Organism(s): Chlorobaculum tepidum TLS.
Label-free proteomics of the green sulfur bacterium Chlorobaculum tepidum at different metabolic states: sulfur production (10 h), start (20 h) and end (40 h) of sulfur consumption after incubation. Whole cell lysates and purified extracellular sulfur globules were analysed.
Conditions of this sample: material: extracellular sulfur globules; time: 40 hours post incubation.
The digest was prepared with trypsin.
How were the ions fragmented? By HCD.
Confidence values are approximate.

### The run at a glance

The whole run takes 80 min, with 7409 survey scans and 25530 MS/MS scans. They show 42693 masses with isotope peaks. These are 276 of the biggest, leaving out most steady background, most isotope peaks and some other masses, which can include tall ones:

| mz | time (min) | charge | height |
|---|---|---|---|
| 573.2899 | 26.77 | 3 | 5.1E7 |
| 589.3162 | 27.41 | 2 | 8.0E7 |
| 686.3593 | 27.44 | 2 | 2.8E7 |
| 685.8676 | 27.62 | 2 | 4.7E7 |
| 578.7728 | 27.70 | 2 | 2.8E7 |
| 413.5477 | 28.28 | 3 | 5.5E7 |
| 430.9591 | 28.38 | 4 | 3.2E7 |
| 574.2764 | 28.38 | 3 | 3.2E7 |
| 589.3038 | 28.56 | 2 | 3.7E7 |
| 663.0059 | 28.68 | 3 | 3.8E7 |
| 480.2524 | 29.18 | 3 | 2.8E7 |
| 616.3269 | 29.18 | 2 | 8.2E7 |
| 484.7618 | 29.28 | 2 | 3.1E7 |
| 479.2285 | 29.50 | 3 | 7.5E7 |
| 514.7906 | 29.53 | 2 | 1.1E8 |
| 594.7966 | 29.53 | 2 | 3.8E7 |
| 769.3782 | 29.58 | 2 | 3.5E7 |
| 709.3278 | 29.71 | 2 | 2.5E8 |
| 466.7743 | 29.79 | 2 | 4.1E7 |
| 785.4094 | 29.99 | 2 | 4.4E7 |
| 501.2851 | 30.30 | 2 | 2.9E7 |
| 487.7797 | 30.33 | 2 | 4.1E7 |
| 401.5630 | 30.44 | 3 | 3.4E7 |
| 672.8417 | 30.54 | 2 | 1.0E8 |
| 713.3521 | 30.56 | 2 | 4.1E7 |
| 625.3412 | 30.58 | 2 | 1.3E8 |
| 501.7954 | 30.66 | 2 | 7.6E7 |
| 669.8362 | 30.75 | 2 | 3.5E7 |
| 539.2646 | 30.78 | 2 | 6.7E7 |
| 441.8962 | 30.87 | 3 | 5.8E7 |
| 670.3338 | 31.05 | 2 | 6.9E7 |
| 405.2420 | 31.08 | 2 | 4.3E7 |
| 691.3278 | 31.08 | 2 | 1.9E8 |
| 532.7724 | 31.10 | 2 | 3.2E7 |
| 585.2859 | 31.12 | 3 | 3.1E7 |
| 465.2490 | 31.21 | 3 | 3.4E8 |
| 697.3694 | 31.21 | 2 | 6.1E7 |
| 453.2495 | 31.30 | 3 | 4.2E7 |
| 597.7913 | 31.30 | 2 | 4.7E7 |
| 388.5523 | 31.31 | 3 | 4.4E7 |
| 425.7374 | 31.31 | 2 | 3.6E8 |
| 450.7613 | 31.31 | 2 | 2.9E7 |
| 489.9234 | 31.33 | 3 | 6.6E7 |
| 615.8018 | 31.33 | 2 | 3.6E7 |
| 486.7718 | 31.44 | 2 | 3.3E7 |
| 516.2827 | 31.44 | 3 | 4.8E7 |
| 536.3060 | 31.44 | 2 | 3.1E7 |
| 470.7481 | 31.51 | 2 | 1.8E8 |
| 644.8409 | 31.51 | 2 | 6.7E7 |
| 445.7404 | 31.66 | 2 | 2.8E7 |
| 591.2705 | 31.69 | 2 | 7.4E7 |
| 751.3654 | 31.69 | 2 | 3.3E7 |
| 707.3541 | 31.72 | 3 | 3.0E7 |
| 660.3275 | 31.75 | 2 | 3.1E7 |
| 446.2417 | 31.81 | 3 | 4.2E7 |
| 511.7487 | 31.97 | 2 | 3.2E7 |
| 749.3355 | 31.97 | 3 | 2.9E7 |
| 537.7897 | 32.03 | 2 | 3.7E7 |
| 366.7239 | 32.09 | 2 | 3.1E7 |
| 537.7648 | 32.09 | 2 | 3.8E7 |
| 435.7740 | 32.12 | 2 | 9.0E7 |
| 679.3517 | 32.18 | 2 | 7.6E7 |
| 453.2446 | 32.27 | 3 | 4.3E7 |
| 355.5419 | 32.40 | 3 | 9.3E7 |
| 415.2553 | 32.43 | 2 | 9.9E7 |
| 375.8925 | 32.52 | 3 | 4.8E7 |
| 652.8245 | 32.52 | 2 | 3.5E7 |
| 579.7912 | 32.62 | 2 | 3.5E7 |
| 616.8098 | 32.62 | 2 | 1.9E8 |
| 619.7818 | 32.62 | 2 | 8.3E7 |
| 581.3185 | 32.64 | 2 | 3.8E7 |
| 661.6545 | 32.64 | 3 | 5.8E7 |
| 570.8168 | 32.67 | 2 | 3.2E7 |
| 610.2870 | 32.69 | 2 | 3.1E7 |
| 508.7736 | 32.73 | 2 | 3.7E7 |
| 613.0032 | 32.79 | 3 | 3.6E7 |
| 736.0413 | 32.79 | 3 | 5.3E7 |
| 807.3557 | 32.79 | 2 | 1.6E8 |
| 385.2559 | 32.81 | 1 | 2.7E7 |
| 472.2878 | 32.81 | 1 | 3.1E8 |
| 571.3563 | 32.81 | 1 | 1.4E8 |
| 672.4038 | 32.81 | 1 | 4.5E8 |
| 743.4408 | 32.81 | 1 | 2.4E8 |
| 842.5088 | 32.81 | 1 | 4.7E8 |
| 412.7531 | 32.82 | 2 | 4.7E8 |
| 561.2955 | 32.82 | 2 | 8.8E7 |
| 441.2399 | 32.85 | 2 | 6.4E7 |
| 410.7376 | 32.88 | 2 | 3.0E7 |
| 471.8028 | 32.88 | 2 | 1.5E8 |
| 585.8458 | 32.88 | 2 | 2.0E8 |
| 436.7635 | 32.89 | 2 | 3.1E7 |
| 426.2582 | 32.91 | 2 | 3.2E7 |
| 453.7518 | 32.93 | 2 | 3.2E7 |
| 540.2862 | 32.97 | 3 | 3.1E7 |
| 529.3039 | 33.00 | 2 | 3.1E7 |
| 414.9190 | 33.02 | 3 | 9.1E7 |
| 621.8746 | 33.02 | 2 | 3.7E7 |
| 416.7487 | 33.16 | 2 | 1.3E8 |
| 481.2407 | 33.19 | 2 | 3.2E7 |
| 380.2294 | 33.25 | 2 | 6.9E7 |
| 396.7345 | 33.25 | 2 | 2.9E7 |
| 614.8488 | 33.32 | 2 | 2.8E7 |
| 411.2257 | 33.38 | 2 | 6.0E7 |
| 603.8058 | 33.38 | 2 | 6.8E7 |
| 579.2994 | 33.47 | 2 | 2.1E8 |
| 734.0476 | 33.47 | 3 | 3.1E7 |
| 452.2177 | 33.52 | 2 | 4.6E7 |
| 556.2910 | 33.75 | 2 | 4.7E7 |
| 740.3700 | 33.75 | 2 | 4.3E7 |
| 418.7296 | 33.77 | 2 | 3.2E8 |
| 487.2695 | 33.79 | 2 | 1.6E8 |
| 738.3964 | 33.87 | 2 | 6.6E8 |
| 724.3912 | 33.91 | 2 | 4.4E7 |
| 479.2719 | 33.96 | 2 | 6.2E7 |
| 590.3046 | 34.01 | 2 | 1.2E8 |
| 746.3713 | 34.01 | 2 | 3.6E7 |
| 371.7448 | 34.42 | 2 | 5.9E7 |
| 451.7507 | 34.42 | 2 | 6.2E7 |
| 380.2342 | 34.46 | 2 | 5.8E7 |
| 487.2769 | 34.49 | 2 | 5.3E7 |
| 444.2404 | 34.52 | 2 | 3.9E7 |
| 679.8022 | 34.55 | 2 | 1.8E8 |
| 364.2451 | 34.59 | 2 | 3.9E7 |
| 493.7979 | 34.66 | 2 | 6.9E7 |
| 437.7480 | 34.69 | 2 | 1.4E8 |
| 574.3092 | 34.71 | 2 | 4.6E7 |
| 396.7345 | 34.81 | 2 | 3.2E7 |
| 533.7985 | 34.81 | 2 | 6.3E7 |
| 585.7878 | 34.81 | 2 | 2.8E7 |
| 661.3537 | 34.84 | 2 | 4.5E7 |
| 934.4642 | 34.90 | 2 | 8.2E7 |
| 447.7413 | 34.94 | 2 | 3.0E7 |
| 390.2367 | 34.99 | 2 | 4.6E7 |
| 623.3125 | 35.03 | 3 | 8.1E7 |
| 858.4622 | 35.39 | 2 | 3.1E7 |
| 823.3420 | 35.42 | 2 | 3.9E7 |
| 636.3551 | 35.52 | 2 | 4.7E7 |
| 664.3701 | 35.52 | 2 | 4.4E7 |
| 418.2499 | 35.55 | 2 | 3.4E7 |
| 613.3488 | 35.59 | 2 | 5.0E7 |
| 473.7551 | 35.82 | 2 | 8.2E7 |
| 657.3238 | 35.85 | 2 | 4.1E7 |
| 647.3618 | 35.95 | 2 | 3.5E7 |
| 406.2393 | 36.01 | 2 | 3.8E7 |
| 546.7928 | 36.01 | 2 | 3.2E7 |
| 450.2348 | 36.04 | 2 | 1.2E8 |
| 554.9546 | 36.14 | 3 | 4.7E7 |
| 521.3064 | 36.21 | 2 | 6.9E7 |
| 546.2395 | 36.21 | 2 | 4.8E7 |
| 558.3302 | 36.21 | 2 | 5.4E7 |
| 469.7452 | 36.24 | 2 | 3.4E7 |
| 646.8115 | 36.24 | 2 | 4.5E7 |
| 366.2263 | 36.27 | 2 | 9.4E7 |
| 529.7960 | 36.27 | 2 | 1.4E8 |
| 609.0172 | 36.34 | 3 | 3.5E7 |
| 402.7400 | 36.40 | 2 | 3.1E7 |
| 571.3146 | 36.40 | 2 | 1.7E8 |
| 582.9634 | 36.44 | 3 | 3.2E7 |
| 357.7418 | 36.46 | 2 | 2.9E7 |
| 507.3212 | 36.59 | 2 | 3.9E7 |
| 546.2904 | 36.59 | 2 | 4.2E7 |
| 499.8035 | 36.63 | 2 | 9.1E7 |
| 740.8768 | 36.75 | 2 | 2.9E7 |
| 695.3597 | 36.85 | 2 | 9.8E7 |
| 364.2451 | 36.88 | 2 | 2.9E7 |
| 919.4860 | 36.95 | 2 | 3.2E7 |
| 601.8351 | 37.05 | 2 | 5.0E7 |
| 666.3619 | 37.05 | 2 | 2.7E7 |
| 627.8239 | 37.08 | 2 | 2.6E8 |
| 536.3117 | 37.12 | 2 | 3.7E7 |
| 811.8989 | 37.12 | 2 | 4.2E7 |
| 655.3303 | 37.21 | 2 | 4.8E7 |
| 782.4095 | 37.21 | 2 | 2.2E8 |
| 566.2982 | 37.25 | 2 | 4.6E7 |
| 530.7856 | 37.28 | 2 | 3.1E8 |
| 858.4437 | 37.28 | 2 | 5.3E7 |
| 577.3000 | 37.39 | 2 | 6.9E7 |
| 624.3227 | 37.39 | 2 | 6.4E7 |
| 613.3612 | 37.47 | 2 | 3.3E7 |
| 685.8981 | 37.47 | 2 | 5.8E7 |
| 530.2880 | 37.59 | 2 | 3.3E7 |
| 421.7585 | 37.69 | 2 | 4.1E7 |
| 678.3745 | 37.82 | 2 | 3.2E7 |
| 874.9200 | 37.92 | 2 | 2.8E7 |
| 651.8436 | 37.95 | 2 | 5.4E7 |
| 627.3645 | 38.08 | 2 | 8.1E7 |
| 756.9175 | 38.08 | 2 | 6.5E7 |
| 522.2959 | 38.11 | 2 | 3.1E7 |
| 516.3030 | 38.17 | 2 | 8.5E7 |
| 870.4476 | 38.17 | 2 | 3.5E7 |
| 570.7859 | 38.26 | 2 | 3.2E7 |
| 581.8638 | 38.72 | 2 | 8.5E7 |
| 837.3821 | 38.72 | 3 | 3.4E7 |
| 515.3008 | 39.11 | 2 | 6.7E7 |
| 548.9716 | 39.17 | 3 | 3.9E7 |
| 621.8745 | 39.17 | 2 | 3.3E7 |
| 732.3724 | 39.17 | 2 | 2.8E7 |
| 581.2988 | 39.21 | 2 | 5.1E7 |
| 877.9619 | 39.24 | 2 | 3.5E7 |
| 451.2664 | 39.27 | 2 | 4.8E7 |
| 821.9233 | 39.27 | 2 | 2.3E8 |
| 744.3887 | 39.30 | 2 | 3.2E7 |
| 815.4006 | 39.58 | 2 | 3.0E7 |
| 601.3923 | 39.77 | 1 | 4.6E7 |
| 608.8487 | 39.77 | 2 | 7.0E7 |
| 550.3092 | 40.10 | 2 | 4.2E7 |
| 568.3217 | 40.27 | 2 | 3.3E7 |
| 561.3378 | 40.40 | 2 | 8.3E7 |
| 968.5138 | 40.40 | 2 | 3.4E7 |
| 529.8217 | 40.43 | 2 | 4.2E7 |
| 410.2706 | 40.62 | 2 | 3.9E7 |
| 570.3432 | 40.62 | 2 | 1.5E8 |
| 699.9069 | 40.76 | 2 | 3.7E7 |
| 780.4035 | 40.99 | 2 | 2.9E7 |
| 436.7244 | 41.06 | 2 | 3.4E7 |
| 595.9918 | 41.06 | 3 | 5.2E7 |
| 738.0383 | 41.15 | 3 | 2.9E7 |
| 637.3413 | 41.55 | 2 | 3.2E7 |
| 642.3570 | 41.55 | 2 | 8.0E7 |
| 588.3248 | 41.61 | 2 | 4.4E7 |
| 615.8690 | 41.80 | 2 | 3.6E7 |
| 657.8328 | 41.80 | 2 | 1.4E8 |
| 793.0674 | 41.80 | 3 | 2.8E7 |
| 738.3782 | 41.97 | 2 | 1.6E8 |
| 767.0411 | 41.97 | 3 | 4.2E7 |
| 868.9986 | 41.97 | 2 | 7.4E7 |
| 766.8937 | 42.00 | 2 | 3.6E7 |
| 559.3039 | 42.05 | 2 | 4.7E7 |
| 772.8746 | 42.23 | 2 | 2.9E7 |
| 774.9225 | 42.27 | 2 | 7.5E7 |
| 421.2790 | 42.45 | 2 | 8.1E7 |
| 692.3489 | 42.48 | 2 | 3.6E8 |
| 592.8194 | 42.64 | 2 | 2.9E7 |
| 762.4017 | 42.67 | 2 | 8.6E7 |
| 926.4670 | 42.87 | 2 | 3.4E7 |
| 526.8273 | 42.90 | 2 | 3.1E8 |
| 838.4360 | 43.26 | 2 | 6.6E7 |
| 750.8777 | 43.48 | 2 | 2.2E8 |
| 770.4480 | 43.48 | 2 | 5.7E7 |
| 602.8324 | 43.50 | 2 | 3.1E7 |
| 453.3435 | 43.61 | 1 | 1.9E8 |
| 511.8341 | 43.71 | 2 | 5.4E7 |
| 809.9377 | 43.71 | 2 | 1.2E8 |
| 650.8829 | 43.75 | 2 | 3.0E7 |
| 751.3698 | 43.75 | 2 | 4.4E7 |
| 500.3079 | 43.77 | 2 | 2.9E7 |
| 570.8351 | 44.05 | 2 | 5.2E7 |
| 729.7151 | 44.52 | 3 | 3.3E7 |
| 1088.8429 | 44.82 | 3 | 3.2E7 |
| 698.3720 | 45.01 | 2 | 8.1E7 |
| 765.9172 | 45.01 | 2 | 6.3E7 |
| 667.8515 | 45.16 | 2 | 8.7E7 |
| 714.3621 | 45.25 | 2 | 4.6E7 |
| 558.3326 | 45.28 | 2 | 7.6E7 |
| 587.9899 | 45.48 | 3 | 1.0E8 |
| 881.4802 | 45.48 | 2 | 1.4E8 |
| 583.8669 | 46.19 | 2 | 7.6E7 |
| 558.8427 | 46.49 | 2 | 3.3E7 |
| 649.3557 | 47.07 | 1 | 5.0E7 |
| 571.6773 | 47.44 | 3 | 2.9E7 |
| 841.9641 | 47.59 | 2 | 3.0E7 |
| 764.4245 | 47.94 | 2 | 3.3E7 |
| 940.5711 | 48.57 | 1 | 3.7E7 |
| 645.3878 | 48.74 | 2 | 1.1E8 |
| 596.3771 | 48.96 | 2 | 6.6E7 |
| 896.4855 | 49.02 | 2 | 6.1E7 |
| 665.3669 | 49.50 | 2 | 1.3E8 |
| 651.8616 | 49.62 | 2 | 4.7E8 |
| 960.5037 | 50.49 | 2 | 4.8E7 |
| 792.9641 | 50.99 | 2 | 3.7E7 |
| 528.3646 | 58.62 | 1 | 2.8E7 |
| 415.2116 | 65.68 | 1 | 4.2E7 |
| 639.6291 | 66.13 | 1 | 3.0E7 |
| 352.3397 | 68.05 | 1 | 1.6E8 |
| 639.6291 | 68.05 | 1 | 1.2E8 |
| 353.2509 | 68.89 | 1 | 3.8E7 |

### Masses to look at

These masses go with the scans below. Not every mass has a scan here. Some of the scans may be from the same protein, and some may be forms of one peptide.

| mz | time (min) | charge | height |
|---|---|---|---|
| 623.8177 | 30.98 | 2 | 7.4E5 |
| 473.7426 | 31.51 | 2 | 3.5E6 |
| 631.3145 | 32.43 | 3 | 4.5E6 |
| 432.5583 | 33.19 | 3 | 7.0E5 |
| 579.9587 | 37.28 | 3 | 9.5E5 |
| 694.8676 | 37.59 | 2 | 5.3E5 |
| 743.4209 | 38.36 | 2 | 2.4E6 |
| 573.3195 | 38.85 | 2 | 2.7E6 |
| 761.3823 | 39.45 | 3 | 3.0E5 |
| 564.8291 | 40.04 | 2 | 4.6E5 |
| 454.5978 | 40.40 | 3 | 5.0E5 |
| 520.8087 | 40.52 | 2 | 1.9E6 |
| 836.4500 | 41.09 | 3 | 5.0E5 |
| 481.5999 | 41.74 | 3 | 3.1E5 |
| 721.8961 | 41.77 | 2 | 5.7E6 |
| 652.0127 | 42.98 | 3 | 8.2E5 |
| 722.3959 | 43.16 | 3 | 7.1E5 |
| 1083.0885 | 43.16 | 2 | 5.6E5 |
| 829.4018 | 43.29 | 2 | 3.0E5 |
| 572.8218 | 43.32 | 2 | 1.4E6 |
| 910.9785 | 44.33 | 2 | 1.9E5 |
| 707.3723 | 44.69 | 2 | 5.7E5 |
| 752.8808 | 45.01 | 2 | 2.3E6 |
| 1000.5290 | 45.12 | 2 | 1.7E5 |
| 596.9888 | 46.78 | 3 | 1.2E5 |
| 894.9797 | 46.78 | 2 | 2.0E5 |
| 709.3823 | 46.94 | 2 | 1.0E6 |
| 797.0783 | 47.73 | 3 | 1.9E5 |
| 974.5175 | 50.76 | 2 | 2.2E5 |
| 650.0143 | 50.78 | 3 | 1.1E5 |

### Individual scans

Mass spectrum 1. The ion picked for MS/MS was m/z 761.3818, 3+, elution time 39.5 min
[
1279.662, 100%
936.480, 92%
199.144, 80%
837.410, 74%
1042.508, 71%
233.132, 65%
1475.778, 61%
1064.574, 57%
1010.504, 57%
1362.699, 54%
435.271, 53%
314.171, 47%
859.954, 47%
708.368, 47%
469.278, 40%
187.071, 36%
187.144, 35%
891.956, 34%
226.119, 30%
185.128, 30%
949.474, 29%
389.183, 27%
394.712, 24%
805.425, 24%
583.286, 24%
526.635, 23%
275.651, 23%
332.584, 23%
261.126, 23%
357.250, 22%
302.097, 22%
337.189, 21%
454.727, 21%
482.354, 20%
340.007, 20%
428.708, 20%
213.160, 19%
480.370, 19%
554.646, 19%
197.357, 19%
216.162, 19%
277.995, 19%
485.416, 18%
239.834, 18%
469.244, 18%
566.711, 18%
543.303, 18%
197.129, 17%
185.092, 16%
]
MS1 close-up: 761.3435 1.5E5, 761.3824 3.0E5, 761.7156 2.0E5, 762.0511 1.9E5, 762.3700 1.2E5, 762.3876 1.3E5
Matched peaks: int. DA (187.071), b2 (199.144), int. VL (213.160), int. LM[Oxidation]-28 (233.132), int. LM[Oxidation] (261.126), y4^2+ (275.651), int. DAD (302.097), b3 (314.171), y3 (435.271), y6 (708.368), y7 (837.410), y16-64^2+ (859.954), y16^2+ (891.956), y8 (936.480), y17^2+ (949.474), y19-64^2+ (1010.504), y19^2+ (1042.508), y9 (1064.574), y11 (1279.662), y12-64 (1362.699), y13-64 (1475.778)
Call: VVDADGSVLM[Oxidation]SQKVETGDIFR [very high]
Source protein: Isocitrate dehydrogenase [NADP] (icd, Q8KFH5)

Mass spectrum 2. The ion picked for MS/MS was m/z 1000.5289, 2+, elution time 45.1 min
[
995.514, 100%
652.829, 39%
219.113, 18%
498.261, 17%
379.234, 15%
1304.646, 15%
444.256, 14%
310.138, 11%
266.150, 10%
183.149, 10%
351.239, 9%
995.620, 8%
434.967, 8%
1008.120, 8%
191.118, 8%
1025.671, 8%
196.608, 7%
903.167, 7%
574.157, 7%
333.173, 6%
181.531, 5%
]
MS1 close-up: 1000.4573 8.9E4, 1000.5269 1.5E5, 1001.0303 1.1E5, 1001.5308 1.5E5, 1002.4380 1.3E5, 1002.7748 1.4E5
Matched peaks: a2 (191.118), b2 (219.113), int. PAP (266.150), int. PPD (310.138), int. PAPL (379.234), y4 (444.256), y9^2+ (498.261), y12^2+ (652.829), y9 (995.514), y12 (1304.646)
Call: AFVPAPLPPDPPLEDTPAR [low]
Source protein: Fido domain-containing protein (CT0678, Q8KEL0), if the peptide is right

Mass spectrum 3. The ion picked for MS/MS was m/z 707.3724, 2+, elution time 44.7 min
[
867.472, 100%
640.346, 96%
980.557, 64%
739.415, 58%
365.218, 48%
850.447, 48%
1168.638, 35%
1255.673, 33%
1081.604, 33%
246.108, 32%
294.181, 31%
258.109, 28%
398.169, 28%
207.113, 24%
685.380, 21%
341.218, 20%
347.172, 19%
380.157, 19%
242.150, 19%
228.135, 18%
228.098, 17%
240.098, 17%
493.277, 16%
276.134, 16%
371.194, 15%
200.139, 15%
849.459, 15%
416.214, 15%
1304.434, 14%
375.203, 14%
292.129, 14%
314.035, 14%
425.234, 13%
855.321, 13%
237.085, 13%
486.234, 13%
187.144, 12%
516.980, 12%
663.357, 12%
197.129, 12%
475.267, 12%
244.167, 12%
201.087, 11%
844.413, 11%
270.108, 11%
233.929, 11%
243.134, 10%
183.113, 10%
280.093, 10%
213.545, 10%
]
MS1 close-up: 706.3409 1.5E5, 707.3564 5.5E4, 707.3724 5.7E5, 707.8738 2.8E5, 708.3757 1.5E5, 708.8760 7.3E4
Matched peaks: int. QV-28 (200.139), b3-18 (228.098), int. QV (228.135), int. LQ (242.150), b3 (246.108), int. FQ (276.134), y2 (294.181), int. LQV (341.218), int. FQA (347.172), y3 (365.218), int. QVF (375.203), y4-18 (475.267), y4 (493.277), y5 (640.346), y6 (739.415), y7-17 (850.447), y7 (867.472), y8 (980.557), y9 (1081.604), y10 (1168.638), y11 (1255.673)
Call: SASSTLQVFQAFK [very high]
Source protein: Fido domain-containing protein (CT0678, Q8KEL0)

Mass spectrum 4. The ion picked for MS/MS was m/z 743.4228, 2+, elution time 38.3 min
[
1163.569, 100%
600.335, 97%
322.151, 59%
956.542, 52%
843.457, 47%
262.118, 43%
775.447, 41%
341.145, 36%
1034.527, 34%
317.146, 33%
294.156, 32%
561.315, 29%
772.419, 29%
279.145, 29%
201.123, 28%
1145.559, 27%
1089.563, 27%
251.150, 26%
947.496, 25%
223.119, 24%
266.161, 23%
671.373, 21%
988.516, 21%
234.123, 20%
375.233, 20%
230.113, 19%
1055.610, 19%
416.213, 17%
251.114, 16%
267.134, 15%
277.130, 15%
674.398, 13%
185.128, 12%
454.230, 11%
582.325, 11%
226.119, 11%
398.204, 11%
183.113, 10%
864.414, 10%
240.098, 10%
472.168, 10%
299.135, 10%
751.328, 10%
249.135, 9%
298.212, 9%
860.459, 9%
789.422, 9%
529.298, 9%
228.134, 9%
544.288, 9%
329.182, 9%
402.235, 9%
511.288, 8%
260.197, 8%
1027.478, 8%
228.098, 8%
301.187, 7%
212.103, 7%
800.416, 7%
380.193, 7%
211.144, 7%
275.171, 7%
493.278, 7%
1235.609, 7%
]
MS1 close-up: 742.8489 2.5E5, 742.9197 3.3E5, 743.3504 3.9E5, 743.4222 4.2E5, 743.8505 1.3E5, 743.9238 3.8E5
Matched peaks: b2-18 (183.113), b2 (201.123), int. TGA-18 (212.103), int. GAV (228.134), int. TGA (230.113), y2 (260.197), int. STGA (317.146), int. TGAV (329.182), int. PQD (341.145), int. TAPQ (398.204), int. PQDL (454.230), b6-18 (511.288), b6 (529.298), y5-18 (582.325), y5 (600.335), y6 (671.373), y7 (772.419), y8 (843.457), y9 (956.542), y10 (1055.610)
Call: ISTGAVLATAPQDLK via the M+1 peak [high]
Source protein: Acyl-[acyl-carrier-protein]--UDP-N-acetylglucosamine O-acyltransferase (lpxA, Q8KAZ0)
Further peaks fit a co-eluting peptide: TVEQYIEM[Oxidation]EAAGK, charge 2, m/z 742.85; its peaks: y3 (275.171), y7 (751.328), y8 (864.414), y9 (1027.478)

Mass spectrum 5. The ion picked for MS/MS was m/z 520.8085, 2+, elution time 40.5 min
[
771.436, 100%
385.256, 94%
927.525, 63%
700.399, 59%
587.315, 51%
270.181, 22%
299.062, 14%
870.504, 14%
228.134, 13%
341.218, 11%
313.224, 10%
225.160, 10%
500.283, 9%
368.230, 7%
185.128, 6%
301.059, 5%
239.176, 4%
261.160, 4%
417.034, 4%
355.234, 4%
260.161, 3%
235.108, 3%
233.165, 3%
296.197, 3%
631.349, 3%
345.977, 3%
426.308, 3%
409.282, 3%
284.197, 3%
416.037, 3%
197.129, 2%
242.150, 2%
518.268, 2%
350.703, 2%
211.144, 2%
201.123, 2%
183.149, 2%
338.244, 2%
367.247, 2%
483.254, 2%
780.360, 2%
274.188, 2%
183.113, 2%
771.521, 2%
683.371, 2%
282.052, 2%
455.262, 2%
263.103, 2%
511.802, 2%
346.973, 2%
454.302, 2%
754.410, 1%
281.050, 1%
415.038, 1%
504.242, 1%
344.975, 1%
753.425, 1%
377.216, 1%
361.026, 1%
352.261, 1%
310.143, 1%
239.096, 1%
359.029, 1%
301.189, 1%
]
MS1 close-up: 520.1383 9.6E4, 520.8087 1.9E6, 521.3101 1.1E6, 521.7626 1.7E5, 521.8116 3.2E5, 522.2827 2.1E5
Matched peaks: int. LS-18 (183.113), int. PL-28 (183.149), int. AL (185.128), int. LS (201.123), int. PL (211.144), int. GVA (228.134), b3 (270.181), int. VAL (284.197), a4 (313.224), b4 (341.218), y6^2+ (350.703), y3-18 (367.247), y3-17 (368.230), y7-18^2+ (377.216), y3 (385.256), a5 (426.308), b5 (454.302), y9-18^2+ (455.262), y4-17 (483.254), y4 (500.283), parent-18^2+ (511.802), y5 (587.315), y6-17 (683.371), y6 (700.399), y7-17 (754.410), y7 (771.436), y8 (870.504), y9 (927.525)
Call: IGVALSDPLR [very high]
Source protein: Putative pre-16S rRNA nuclease (CT0082, Q8KG86)

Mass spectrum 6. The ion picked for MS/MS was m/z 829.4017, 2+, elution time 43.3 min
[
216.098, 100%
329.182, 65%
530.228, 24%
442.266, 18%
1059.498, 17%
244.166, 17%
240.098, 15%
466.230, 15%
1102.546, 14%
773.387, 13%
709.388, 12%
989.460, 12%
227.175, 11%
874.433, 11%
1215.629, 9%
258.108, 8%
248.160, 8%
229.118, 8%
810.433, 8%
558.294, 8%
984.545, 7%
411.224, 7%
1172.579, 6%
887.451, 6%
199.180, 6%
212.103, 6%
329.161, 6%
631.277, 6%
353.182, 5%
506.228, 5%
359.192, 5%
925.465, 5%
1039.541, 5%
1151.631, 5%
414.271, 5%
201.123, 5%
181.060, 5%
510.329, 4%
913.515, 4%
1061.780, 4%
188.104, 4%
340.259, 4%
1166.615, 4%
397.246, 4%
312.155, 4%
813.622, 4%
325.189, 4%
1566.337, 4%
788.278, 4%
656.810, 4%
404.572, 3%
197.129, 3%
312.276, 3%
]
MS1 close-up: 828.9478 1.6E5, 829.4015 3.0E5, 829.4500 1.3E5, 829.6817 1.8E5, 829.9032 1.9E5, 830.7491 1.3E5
Matched peaks: b2-18 (240.098), y2 (248.160), b2 (258.108), b3-18 (353.182), y3 (411.224), y4 (558.294), y7 (887.451), y9 (1059.498), y10 (1172.579)
Call: EQLDLGDSELFYTK [high]
Source protein: Bacillithiol biosynthesis deacetylase BshB1 (CT1419, H2VFJ3)
Further peaks fit a co-eluting peptide: SQIIILDTPGIM[Oxidation]DPK, charge 2, m/z 828.95; its peaks: b2 (216.098), y2 (244.166), b3 (329.182), y3 (359.192), b4 (442.266), y4 (506.228), y7 (773.387), y8 (874.433), y9 (989.460), y10 (1102.546), y11 (1215.629)

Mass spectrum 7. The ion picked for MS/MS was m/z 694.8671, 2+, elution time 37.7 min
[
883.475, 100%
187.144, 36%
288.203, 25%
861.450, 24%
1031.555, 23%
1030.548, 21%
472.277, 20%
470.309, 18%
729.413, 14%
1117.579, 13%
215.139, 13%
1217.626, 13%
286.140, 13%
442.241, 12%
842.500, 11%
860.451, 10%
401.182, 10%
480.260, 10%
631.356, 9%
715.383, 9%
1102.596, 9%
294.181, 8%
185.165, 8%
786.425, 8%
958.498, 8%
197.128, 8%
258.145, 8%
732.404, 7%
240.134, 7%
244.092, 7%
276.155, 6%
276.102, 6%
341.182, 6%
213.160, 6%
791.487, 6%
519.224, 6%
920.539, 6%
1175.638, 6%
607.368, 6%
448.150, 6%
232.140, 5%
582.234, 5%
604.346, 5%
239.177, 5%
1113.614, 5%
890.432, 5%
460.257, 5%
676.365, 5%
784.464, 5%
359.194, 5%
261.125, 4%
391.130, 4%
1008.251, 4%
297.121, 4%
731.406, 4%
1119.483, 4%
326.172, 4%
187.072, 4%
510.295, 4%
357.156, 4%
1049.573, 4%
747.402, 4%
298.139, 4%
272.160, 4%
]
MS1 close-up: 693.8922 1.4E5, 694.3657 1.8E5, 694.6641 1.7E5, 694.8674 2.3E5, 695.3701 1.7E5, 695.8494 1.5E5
Matched peaks: y2 (232.140), int. PAA (240.134), int. GLS (258.145), b3 (272.160), b4-18 (341.182), b4 (359.194), y9^2+ (442.241), y7 (715.383), y8 (786.425), y9 (883.475), y10 (1030.548), y10 13C (1031.555), y11 (1117.579)
Call: TGLSFPAANQAVGR [high]
Source protein: Fido domain-containing protein (CT0678, Q8KEL0)

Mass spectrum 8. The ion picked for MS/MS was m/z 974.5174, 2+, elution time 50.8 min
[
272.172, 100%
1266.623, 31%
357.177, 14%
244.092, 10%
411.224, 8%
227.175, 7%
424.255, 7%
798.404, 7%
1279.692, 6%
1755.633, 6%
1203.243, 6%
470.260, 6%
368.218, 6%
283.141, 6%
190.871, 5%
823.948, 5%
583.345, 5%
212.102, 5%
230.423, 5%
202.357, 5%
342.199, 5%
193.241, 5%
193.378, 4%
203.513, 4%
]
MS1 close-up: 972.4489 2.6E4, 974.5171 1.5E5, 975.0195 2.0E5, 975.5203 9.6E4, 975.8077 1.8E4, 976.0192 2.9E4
Matched peaks: int. PGG (212.102), int. LL (227.175), b3 (244.092), y2 (272.172), int. PAN (283.141), int. DLL (342.199), b4 (357.177), b5 (470.260), b6 (583.345), y8 (798.404), y12 (1266.623)
Call: GADLLLVPANWPGGSLDPR [high]
Source protein: Carbon-nitrogen hydrolase family protein (CT0415, Q8KFB2)

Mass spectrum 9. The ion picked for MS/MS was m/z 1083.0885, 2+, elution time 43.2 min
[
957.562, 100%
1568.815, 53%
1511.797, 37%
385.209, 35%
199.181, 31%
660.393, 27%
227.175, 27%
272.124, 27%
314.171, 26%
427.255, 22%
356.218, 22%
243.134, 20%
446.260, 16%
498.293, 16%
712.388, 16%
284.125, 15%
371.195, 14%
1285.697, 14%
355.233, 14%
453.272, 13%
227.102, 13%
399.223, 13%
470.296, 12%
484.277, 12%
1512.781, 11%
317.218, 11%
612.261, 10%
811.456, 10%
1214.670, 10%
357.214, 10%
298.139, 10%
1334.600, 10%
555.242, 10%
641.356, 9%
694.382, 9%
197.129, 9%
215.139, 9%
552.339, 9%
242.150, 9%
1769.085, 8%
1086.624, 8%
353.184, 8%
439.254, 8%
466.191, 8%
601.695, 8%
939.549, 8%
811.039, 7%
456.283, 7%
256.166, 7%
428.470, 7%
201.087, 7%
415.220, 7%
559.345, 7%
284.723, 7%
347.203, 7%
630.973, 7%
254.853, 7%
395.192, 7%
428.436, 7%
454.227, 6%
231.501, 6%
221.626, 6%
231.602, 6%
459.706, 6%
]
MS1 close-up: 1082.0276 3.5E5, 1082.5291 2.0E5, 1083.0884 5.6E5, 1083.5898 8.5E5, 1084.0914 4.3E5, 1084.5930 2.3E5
Matched peaks: int. IT-18 (197.129), a2 (199.181), int. EA (201.087), int. IT (215.139), int. PE (227.102), b2 (227.175), int. AAV (242.150), int. LE (243.134), int. EAA (272.124), int. GPE (284.125), int. PEA (298.139), int. LEA (314.171), y3 (317.218), b3 (356.218), int. EAAV (371.195), int. LEAA (385.209), int. PSIT (399.223), int. TIEA (415.220), b4 (427.255), y4 (446.260), a5 (470.296), b5 (498.293), int. PEAEQ (555.242), y5 (559.345), y6 (660.393), y9-18 (939.549), y9 (957.562), y11 (1214.670), y12 (1285.697), y14 (1511.797), y15 (1568.815)
Call: LLEAAVGPEAEQPSITIEAVK [very high]
Source protein: Ribosome maturation factor RimP (rimP, Q8KFT3)

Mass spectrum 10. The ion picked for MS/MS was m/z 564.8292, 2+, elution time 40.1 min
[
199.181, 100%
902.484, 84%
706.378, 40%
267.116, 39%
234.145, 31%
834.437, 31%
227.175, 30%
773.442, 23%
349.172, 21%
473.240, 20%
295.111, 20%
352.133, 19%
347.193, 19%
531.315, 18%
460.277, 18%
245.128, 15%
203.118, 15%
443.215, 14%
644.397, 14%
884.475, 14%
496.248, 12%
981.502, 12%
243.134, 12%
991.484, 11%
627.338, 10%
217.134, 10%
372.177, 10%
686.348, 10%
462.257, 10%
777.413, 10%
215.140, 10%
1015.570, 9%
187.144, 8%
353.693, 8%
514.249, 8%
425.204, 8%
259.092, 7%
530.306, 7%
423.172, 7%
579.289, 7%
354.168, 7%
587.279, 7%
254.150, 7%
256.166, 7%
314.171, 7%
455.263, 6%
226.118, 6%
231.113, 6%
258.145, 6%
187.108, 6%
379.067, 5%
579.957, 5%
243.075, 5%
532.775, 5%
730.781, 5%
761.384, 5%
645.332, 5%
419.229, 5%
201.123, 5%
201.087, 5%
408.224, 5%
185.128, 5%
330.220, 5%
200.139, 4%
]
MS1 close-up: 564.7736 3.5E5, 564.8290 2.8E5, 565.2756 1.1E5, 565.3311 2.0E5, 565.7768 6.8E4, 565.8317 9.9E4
Matched peaks: a2 (199.181), b2 (227.175), int. ALA (256.166), y2-18 (258.145), int. ELA (314.171), y3 (347.193), int. IEE-18 (354.168), int. IEE (372.177), int. EELA (443.215), y4 (460.277), y5 (531.315), y6 (644.397), y7 (773.442), y8-18 (884.475), y8 (902.484), y9 (1015.570)
Call: LIEELALAEK [very high]
Source protein: 7,8-dihydroneopterin aldolase (folB, Q8KB54)

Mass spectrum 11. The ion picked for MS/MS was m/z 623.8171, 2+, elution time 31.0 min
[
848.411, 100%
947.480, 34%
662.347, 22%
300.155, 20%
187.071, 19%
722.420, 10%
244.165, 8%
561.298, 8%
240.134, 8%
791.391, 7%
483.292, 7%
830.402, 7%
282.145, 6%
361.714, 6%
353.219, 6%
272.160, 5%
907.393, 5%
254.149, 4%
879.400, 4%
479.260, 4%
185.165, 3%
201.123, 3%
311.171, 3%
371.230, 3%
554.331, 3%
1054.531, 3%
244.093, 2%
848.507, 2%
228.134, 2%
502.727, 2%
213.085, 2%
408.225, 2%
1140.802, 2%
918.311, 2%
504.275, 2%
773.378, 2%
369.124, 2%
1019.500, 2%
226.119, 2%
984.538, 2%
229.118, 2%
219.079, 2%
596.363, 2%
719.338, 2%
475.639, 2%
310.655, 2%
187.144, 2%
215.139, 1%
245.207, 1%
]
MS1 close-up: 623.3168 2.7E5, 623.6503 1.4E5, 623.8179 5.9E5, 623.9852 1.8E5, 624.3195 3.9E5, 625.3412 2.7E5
Matched peaks: b2 (187.071), int. TV (201.123), int. VE (229.118), a3 (272.160), b3-18 (282.145), b3 (300.155), y4 (504.275), y5 (561.298), y6 (662.347), y7-18 (773.378), y7 (791.391), y8-18 (830.402), y8 (848.411), y9 (947.480)
Call: EGLVGETGTVER [very high]
Source protein: NfeD protein (nfeD, Q8KE94)

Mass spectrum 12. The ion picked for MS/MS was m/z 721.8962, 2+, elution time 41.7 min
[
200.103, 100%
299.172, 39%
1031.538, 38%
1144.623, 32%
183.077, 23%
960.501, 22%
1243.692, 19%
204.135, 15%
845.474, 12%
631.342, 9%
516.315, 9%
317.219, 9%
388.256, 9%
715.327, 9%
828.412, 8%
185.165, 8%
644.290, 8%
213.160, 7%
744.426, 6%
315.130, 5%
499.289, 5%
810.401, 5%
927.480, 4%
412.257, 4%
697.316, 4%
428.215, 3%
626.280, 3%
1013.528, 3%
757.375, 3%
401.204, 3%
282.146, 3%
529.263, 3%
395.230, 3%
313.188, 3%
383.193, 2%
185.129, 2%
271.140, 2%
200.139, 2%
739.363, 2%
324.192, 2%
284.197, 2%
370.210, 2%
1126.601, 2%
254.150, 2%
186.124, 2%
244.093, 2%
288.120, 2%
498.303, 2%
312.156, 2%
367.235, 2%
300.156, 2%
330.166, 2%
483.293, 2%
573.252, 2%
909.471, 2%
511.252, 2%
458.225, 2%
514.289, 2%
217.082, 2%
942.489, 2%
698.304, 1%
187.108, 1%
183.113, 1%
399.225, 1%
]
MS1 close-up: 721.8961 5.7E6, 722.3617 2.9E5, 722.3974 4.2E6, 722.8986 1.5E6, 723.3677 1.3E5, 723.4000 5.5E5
Matched peaks: b2-17 (183.077), int. LA (185.129), int. VL-28 (185.165), y2-18 (186.124), y2-17 (187.108), b2 (200.103), y2 (204.135), int. VL (213.160), int. DT (217.082), int. DQ (244.093), b3-17 (282.146), int. VLA (284.197), int. ADT (288.120), b3 (299.172), int. LAD (300.156), int. DTL-18 (312.156), int. QAI (313.188), int. DQA (315.130), y3 (317.219), int. DTL (330.166), int. QAIG (370.210), y4 (388.256), b4-17 (395.230), int. VLAD (399.225), int. LADT (401.204), b4 (412.257), int. LDQA (428.215), int. TLDQ (458.225), b5 (483.293), y5-17 (499.289), y5 (516.315), y6 (631.342), y7 (744.426), y8 (845.474), b9-18 (909.471), b9 (927.480), y9-18 (942.489), y9 (960.501), y10-18 (1013.528), y10 (1031.538), y11 (1144.623), y12 (1243.692)
Call: AQVLADTLDQAIGK [very high]
Source protein: Isocitrate dehydrogenase [NADP] (icd, Q8KFH5)

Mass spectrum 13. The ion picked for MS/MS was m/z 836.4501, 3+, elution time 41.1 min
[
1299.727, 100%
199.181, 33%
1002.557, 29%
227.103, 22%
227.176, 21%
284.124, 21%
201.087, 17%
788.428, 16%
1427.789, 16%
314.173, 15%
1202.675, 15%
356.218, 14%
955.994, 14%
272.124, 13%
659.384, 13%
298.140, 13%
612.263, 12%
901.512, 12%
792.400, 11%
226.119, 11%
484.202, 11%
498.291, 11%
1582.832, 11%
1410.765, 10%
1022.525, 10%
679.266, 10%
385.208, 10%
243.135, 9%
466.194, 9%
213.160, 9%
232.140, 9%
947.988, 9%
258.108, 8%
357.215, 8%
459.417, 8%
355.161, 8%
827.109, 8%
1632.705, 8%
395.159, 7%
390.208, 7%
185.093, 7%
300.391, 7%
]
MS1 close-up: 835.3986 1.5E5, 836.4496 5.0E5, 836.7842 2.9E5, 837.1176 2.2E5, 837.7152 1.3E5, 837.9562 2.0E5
Against scan 9, this peptide measures about 342.17 Da heavier. Shared peaks include scan 9's b2, b3 and b5. Shifted by that mass: that scan's y3 to 659.384 (y6 here), y4 to 788.428 (y7 here), y5 to 901.512 (y8 here), y6 to 1002.557 (y9 here), y9 to 1299.727 (y12 here).
Matched peaks: int. PS (185.093), a2 (199.181), int. EA (201.087), int. QP (226.119), int. PE (227.103), b2 (227.176), y2 (232.140), int. LE (243.135), int. EQ (258.108), int. EAA (272.124), int. GPE (284.124), int. PEA (298.140), int. LEA (314.173), int. EQP (355.161), b3 (356.218), int. VKE (357.215), int. LEAA (385.208), b5 (498.291), y6 (659.384), y7 (788.428), y8 (901.512), y18^2+ (955.994), y9 (1002.557), y11 (1202.675), y12 (1299.727), y13-17 (1410.765), y13 (1427.789)
Call: LLEAAVGPEAEQPSITIEAVKEGR [very high]
Source protein: Ribosome maturation factor RimP (rimP, Q8KFT3)

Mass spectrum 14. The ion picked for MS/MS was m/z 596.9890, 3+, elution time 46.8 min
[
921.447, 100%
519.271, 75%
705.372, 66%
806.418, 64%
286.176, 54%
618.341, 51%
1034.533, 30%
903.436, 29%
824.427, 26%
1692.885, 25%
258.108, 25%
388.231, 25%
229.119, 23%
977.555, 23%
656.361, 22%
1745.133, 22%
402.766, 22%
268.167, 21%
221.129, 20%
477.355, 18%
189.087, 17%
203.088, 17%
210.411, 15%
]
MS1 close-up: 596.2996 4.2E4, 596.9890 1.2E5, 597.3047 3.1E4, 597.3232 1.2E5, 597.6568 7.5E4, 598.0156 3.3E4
Matched peaks: int. TS (189.087), int. EV (229.119), int. AGE (258.108), b3-18 (268.167), b3 (286.176), y3 (388.231), y4 (519.271), y5 (618.341), b7 (656.361), y6 (705.372), y7 (806.418), y8-18 (903.436), y8 (921.447), y9 (1034.533)
Call: TALLAGEVIDTSVMNVR [very high]
Source protein: Isocitrate dehydrogenase [NADP] (icd, Q8KFH5)

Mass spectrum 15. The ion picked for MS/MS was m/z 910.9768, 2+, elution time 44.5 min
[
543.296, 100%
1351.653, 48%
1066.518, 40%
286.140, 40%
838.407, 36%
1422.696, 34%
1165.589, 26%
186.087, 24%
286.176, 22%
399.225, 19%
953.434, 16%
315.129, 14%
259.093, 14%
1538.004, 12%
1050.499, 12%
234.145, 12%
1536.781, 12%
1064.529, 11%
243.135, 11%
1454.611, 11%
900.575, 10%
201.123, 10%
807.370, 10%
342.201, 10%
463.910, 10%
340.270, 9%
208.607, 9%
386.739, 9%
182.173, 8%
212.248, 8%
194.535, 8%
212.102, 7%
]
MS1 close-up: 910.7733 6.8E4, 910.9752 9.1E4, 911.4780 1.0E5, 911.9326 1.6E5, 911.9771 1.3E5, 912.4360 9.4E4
Matched peaks: int. GEV (286.140), b3 (286.176), int. EVI (342.201), int. GEVI (399.225), y7 (838.407), y8 (953.434), y9 (1066.518), y10 (1165.589), y12 (1351.653), y13 (1422.696)
Call: TALLAGEVIDTSVM[Dioxidation]NVR [very low]
Source protein: Isocitrate dehydrogenase [NADP] (icd, Q8KFH5), if the peptide is right

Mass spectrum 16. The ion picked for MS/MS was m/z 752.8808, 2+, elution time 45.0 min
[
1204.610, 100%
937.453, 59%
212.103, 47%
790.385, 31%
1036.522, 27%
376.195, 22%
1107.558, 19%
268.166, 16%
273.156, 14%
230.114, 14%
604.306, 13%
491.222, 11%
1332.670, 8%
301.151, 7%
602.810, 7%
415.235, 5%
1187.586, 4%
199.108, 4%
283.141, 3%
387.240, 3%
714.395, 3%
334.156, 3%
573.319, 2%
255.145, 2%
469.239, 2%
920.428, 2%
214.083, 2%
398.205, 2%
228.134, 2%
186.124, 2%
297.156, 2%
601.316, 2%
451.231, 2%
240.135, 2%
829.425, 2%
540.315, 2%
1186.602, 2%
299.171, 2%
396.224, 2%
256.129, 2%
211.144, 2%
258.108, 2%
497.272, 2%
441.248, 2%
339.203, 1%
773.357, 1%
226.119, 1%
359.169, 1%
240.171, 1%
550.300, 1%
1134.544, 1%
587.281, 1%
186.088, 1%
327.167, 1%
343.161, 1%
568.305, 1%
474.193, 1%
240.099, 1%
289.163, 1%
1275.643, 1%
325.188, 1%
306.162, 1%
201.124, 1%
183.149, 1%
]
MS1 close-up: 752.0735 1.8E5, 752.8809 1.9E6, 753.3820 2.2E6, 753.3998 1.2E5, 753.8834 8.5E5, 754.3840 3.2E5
Matched peaks: b3-18 (212.103), int. GAP (226.119), b3 (230.114), int. APA (240.135), int. PAV (268.166), a4 (273.156), b4-18 (283.141), y2 (289.163), int. GAPA (297.156), b4 (301.151), int. FW-28 (306.162), int. TGAP (327.167), int. FW (334.156), int. APAV (339.203), y3-17 (359.169), y3 (376.195), b5 (398.205), int. PAVF (415.235), a6 (441.248), b6-18 (451.231), b6 (469.239), y4-17 (474.193), y4 (491.222), a7 (540.315), b7-18 (550.300), b7 (568.305), y5-17 (587.281), int. PAVFW (601.316), y10^2+ (602.810), y5 (604.306), int. PAVFWL (714.395), y6-17 (773.357), y6 (790.385), y7-17 (920.428), y7 (937.453), y8 (1036.522), y9 (1107.558), y10-18 (1186.602), y10-17 (1187.586), y10 (1204.610), y11 (1275.643), y12 (1332.670)
Call: ATGAPAVFWLDSNR [very high]
Source protein: Isocitrate dehydrogenase [NADP] (icd, Q8KFH5)

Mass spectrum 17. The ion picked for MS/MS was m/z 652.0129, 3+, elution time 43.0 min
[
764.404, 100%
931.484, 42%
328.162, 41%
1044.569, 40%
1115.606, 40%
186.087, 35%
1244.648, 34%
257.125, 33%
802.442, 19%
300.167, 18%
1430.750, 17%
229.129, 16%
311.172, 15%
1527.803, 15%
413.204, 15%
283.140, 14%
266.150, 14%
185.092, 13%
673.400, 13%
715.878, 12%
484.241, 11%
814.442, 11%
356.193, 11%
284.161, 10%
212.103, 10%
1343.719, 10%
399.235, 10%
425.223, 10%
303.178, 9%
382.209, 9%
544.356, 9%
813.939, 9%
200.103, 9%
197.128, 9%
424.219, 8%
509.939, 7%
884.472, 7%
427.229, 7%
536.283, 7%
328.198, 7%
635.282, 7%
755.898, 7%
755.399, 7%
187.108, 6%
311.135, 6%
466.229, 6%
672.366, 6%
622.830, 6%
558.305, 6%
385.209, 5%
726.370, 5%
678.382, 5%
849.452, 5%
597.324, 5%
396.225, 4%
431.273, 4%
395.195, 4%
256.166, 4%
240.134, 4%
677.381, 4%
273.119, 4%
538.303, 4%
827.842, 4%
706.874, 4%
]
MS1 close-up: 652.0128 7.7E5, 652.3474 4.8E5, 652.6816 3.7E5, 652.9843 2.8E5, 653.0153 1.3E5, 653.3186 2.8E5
Matched peaks: int. PS (185.092), b3 (186.087), int. SV (187.108), int. VP (197.128), int. GAA (200.103), a4 (229.129), b4 (257.125), int. VPS-18 (266.150), int. VPS (284.161), a5 (300.167), y2 (303.178), b5 (328.162), y5-18^2+ (328.198), a6 (399.235), int. PSVE (413.204), b6 (427.229), y3 (431.273), int. PSVEA (484.241), y4 (544.356), y9^2+ (558.305), int. PSVEAL (597.324), y10^2+ (622.830), y11^2+ (672.366), y5 (673.400), y12-18^2+ (706.874), y12^2+ (715.878), y13-18^2+ (755.399), y13-17^2+ (755.898), y13^2+ (764.404), y6 (802.442), y14^2+ (813.939), y14^2+ 13C (814.442), y15^2+ (849.452), y7 (931.484), y8 (1044.569), y9 (1115.606), y10 (1244.648), y11 (1343.719), y12 (1430.750), y13 (1527.803)
Call: AGGAAVPSVEALEEEIKQR [very high]
Source protein: Cytidylate kinase (cmk, Q8KFN6)

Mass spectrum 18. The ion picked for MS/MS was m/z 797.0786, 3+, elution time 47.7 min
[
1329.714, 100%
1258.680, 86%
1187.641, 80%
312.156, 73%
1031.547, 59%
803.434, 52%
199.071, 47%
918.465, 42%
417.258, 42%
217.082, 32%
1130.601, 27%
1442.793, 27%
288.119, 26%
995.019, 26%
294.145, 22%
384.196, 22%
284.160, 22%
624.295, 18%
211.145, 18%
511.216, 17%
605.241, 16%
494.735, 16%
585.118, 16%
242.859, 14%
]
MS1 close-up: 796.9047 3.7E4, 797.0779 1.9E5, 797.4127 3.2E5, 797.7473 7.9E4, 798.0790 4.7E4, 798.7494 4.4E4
Matched peaks: b2-18 (199.071), b2 (217.082), int. ASE (288.119), b3-18 (312.156), y3 (417.258), y7 (803.434), y8 (918.465), y20^2+ (995.019), y9 (1031.547), y11 (1187.641), y12 (1258.680), y13 (1329.714), y14 (1442.793)
Call: ESIASTASEALAAGVIDTVADNRK [high]
Source protein: NfeD protein (nfeD, Q8KE94)

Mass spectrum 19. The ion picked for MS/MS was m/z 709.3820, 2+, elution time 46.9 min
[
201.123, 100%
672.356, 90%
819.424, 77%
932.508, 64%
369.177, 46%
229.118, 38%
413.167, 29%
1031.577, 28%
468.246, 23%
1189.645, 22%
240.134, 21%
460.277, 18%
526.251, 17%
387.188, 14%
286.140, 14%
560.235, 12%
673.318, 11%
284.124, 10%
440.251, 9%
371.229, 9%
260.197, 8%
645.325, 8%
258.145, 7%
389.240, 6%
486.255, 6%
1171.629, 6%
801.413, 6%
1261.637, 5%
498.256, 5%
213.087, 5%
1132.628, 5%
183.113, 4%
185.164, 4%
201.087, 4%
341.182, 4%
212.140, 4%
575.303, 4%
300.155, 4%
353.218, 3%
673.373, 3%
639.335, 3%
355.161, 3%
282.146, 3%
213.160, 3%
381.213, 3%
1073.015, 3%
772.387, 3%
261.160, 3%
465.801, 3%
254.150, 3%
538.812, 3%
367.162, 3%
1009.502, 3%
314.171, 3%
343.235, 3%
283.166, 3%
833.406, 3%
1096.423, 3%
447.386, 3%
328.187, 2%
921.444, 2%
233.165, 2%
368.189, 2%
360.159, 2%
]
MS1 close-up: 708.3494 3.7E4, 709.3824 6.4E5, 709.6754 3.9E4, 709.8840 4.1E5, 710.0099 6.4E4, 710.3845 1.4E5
Matched peaks: int. VI-28 (185.164), int. AE (201.087), a2 (201.123), int. PD (213.087), int. VI (213.160), b2 (229.118), int. IF-28 (233.165), a3 (258.145), y2 (260.197), int. IF (261.160), int. PDA (284.124), b3 (286.140), int. AEL (314.171), b4-18 (369.177), y3-18 (371.229), b4 (387.188), y3 (389.240), int. PDAE (413.167), y4 (460.277), b5-18 (468.246), b5 (486.255), int. PDAEL (526.251), y5 (575.303), y6 (672.356), y7-18 (801.413), y7 (819.424), y8 (932.508), y9 (1031.577), y10 (1132.628), y11-18 (1171.629), y11 (1189.645)
Call: DIGTVIFPDAELK [very high]
Source protein: Cytidylate kinase (cmk, Q8KFN6)

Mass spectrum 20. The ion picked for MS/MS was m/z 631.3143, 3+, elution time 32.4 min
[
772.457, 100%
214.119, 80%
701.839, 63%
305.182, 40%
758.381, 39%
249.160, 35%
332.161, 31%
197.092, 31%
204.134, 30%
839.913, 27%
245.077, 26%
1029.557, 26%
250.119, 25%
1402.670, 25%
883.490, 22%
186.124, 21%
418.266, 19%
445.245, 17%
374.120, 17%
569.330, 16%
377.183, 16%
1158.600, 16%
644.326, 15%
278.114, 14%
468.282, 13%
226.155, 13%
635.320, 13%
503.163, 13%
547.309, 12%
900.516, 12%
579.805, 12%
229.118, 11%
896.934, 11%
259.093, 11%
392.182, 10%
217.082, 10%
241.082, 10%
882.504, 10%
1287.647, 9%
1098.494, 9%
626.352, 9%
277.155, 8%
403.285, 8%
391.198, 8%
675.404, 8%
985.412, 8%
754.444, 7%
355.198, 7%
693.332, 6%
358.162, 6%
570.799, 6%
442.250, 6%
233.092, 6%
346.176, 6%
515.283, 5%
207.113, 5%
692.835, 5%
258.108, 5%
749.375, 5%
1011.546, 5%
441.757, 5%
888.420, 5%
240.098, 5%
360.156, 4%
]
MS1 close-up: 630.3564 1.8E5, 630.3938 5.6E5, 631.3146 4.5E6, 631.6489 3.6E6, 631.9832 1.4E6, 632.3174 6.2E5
Matched peaks: a2 (186.124), b2-17 (197.092), y2 (204.134), b2 (214.119), int. DE-28 (217.082), int. PK (226.155), int. LD (229.118), int. EQ-18 (240.098), int. EE-18 (241.082), int. DE (245.077), int. YL-28 (249.160), int. NY-28 (250.119), int. EQ (258.108), int. EE (259.093), int. YL (277.155), int. NY (278.114), y3 (305.182), int. PKE (355.198), int. LDE (358.162), b3-17 (360.156), int. DEE (374.120), b3 (377.183), int. NYL (391.198), int. YLD (392.182), y4 (418.266), y8-18^2+ (441.757), y8-17^2+ (442.250), int. PKEI (468.282), int. DEEE (503.163), y9^2+ (515.283), y5 (547.309), int. PKEIT (569.330), y10-18^2+ (570.799), y10^2+ (579.805), int. PKEITG (626.352), y11-18^2+ (635.320), y11^2+ (644.326), y6 (675.404), y12-18^2+ (692.835), y12-17^2+ (693.332), y12^2+ (701.839), y13-18^2+ (749.375), y7-18 (754.444), y13^2+ (758.381), y7 (772.457), y14^2+ (839.913), y8-18 (882.504), y8-17 (883.490), y15-17^2+ (888.420), y15^2+ (896.934), y8 (900.516), y9-18 (1011.546), y9 (1029.557), y10 (1158.600), y11 (1287.647), y12 (1402.670)
Call: VNYLDEEEQPKEITGK [very high]
Source protein: Ribosome maturation factor RimP (rimP, Q8KFT3)

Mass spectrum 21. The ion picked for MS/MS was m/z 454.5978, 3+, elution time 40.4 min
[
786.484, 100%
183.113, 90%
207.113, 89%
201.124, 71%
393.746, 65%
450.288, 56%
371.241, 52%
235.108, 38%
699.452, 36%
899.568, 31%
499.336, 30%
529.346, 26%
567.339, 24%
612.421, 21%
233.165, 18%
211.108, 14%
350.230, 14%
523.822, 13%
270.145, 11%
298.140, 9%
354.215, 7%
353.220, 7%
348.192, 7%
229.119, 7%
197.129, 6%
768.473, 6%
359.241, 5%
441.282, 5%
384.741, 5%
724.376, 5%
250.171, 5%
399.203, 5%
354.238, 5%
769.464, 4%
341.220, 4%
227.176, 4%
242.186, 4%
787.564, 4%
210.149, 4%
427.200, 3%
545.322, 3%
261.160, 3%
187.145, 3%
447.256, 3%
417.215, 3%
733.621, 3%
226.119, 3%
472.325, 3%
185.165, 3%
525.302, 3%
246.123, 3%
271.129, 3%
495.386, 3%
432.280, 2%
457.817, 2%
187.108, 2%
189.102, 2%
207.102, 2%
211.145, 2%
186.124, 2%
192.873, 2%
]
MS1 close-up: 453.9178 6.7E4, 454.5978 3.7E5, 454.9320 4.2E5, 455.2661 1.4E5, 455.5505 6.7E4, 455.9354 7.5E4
Matched peaks: y3^2+ (186.124), int. VS (187.108), int. PV (197.129), a2 (201.124), int. SF-28 (207.113), b2-18 (211.108), b2 (229.119), int. FI-28 (233.165), int. SF (235.108), int. LK (242.186), y4^2+ (250.171), int. FI (261.160), b3-18 (298.140), int. SFI (348.192), y6^2+ (350.230), y3-17 (354.215), y3 (371.241), y7-18^2+ (384.741), y7^2+ (393.746), y8-18^2+ (441.282), y8^2+ (450.288), y4 (499.336), y9^2+ (523.822), y10^2+ (567.339), y5 (612.421), y6 (699.452), y7-18 (768.473), y7-17 (769.464), y7 (786.484), y8 (899.568)
Call: EVSFISSLKPVR [very high]
Source protein: Cytidylate kinase (cmk, Q8KFN6)

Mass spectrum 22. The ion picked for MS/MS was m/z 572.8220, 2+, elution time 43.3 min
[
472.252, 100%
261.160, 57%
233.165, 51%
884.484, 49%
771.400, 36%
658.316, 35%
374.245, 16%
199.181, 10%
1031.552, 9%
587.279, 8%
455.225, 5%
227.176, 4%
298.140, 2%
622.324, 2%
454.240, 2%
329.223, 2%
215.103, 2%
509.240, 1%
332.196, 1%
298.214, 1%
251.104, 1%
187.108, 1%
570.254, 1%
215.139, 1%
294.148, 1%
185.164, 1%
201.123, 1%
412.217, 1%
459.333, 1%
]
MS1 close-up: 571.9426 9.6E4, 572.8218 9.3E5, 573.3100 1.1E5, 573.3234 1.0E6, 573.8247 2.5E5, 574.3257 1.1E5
Matched peaks: int. LI-28 (199.181), int. LI (227.176), a2 (233.165), b2 (261.160), int. PAE (298.140), int. LIA (298.214), b3 (374.245), y4-18 (454.240), y4-17 (455.225), y4 (472.252), y5-17 (570.254), y5 (587.279), y6 (658.316), y7 (771.400), y8 (884.484), y9 (1031.552)
Call: IFLIADPAER [very high]
Source protein: Cytidylate kinase (cmk, Q8KFN6)

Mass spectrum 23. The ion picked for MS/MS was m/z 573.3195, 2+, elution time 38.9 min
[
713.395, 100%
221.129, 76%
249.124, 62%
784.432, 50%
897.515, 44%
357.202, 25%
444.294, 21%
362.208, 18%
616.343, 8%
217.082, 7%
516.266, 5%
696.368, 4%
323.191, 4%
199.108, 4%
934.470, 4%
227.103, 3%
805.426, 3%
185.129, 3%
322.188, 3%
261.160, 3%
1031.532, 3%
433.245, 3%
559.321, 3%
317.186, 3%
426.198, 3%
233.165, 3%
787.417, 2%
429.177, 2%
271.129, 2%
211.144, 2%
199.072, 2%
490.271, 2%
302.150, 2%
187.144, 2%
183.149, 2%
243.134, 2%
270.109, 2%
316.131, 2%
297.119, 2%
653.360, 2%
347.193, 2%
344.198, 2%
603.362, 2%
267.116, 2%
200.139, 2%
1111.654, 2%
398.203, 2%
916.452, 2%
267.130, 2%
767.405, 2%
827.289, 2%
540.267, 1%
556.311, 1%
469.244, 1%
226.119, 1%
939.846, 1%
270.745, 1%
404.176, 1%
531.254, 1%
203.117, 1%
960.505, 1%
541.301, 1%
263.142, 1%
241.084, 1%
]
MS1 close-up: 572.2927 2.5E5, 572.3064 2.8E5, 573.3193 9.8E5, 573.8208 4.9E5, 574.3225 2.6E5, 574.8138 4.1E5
Matched peaks: int. IA (185.129), a2 (221.129), int. APG (226.119), int. FI-28 (233.165), b2 (249.124), int. FI (261.160), int. PGD (270.109), b3-18 (344.198), y7^2+ (357.202), b3 (362.208), int. PGDGV (426.198), b4 (433.245), y4 (444.294), y5 (559.321), y6 (616.343), y7-17 (696.368), y7 (713.395), y8-17 (767.405), y8 (784.432), y9 (897.515)
Call: TFIAPGDGVIR [very high]
Source protein: Isocitrate dehydrogenase [NADP] (icd, Q8KFH5)

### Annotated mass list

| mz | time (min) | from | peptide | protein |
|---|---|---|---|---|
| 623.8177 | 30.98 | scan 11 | EGLVGETGTVER | nfeD |
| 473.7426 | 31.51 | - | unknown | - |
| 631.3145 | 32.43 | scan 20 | VNYLDEEEQPKEITGK | rimP |
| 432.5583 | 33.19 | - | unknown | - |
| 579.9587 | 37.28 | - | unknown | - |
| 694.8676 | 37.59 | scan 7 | TGLSFPAANQAVGR | Fido domain-containing protein (Q8KEL0) |
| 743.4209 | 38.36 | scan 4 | ISTGAVLATAPQDLK via the M+1 peak | lpxA |
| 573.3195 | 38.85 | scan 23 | TFIAPGDGVIR | icd |
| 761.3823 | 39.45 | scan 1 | VVDADGSVLM[Oxidation]SQKVETGDIFR | icd |
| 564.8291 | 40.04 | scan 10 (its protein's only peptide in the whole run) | LIEELALAEK | folB (rests on one peptide) |
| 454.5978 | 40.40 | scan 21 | EVSFISSLKPVR | cmk |
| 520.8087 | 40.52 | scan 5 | IGVALSDPLR | CT0082 |
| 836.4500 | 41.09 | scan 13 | LLEAAVGPEAEQPSITIEAVKEGR | rimP |
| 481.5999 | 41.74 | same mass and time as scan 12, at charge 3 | AQVLADTLDQAIGK | icd |
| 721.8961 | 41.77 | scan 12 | AQVLADTLDQAIGK | icd |
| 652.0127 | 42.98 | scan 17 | AGGAAVPSVEALEEEIKQR | cmk |
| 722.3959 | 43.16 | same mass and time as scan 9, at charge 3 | LLEAAVGPEAEQPSITIEAVK | rimP |
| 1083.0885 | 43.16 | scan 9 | LLEAAVGPEAEQPSITIEAVK | rimP |
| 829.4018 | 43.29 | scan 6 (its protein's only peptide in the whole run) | EQLDLGDSELFYTK | Bacillithiol biosynthesis deacetylase BshB1 (H2VFJ3) (rests on one peptide) |
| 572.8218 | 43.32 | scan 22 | IFLIADPAER | cmk |
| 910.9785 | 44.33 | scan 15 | TALLAGEVIDTSVM[Dioxidation]NVR (only a guess) | icd, if the peptide is right |
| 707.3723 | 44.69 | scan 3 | SASSTLQVFQAFK | Fido domain-containing protein (Q8KEL0) |
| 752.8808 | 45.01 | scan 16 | ATGAPAVFWLDSNR | icd |
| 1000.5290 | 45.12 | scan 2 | AFVPAPLPPDPPLEDTPAR (uncertain) | Fido domain-containing protein (Q8KEL0), if the peptide is right |
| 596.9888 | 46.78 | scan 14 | TALLAGEVIDTSVMNVR | icd |
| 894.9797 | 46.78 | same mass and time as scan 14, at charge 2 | TALLAGEVIDTSVMNVR | icd |
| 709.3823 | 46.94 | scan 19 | DIGTVIFPDAELK | cmk |
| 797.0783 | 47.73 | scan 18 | ESIASTASEALAAGVIDTVADNRK | nfeD |
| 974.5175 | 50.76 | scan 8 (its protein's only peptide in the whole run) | GADLLLVPANWPGGSLDPR | Carbon-nitrogen hydrolase family protein (Q8KFB2) (rests on one peptide) |
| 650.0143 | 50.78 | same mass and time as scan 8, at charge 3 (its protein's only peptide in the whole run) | GADLLLVPANWPGGSLDPR | Carbon-nitrogen hydrolase family protein (Q8KFB2) (rests on one peptide) |

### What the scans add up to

- Scans 1, 12, 14, 16 and 23: 5 peptides of Isocitrate dehydrogenase [NADP] (icd, Q8KFH5). These scans cover residues 215-231, 427-458, 480-493 and 627-640 of its 741 residues. Scan 15 may belong here too.
- Scans 3 and 7: 2 peptides of Fido domain-containing protein (CT0678, Q8KEL0). These scans cover residues 300-312 and 326-339 of its 374 residues. Scan 2 may belong here too.
- Scans 9, 13 and 20: 3 peptides of Ribosome maturation factor RimP (rimP, Q8KFT3). These scans cover residues 108-147 of its 173 residues.
- Scans 11 and 18: 2 peptides of NfeD protein (nfeD, Q8KE94). These scans cover residues 174-197 and 376-387 of its 437 residues.
- Scans 17, 19, 21 and 22: 4 peptides of Cytidylate kinase (cmk, Q8KFN6). These scans cover residues 102-113, 135-157 and 169-187 of its 235 residues.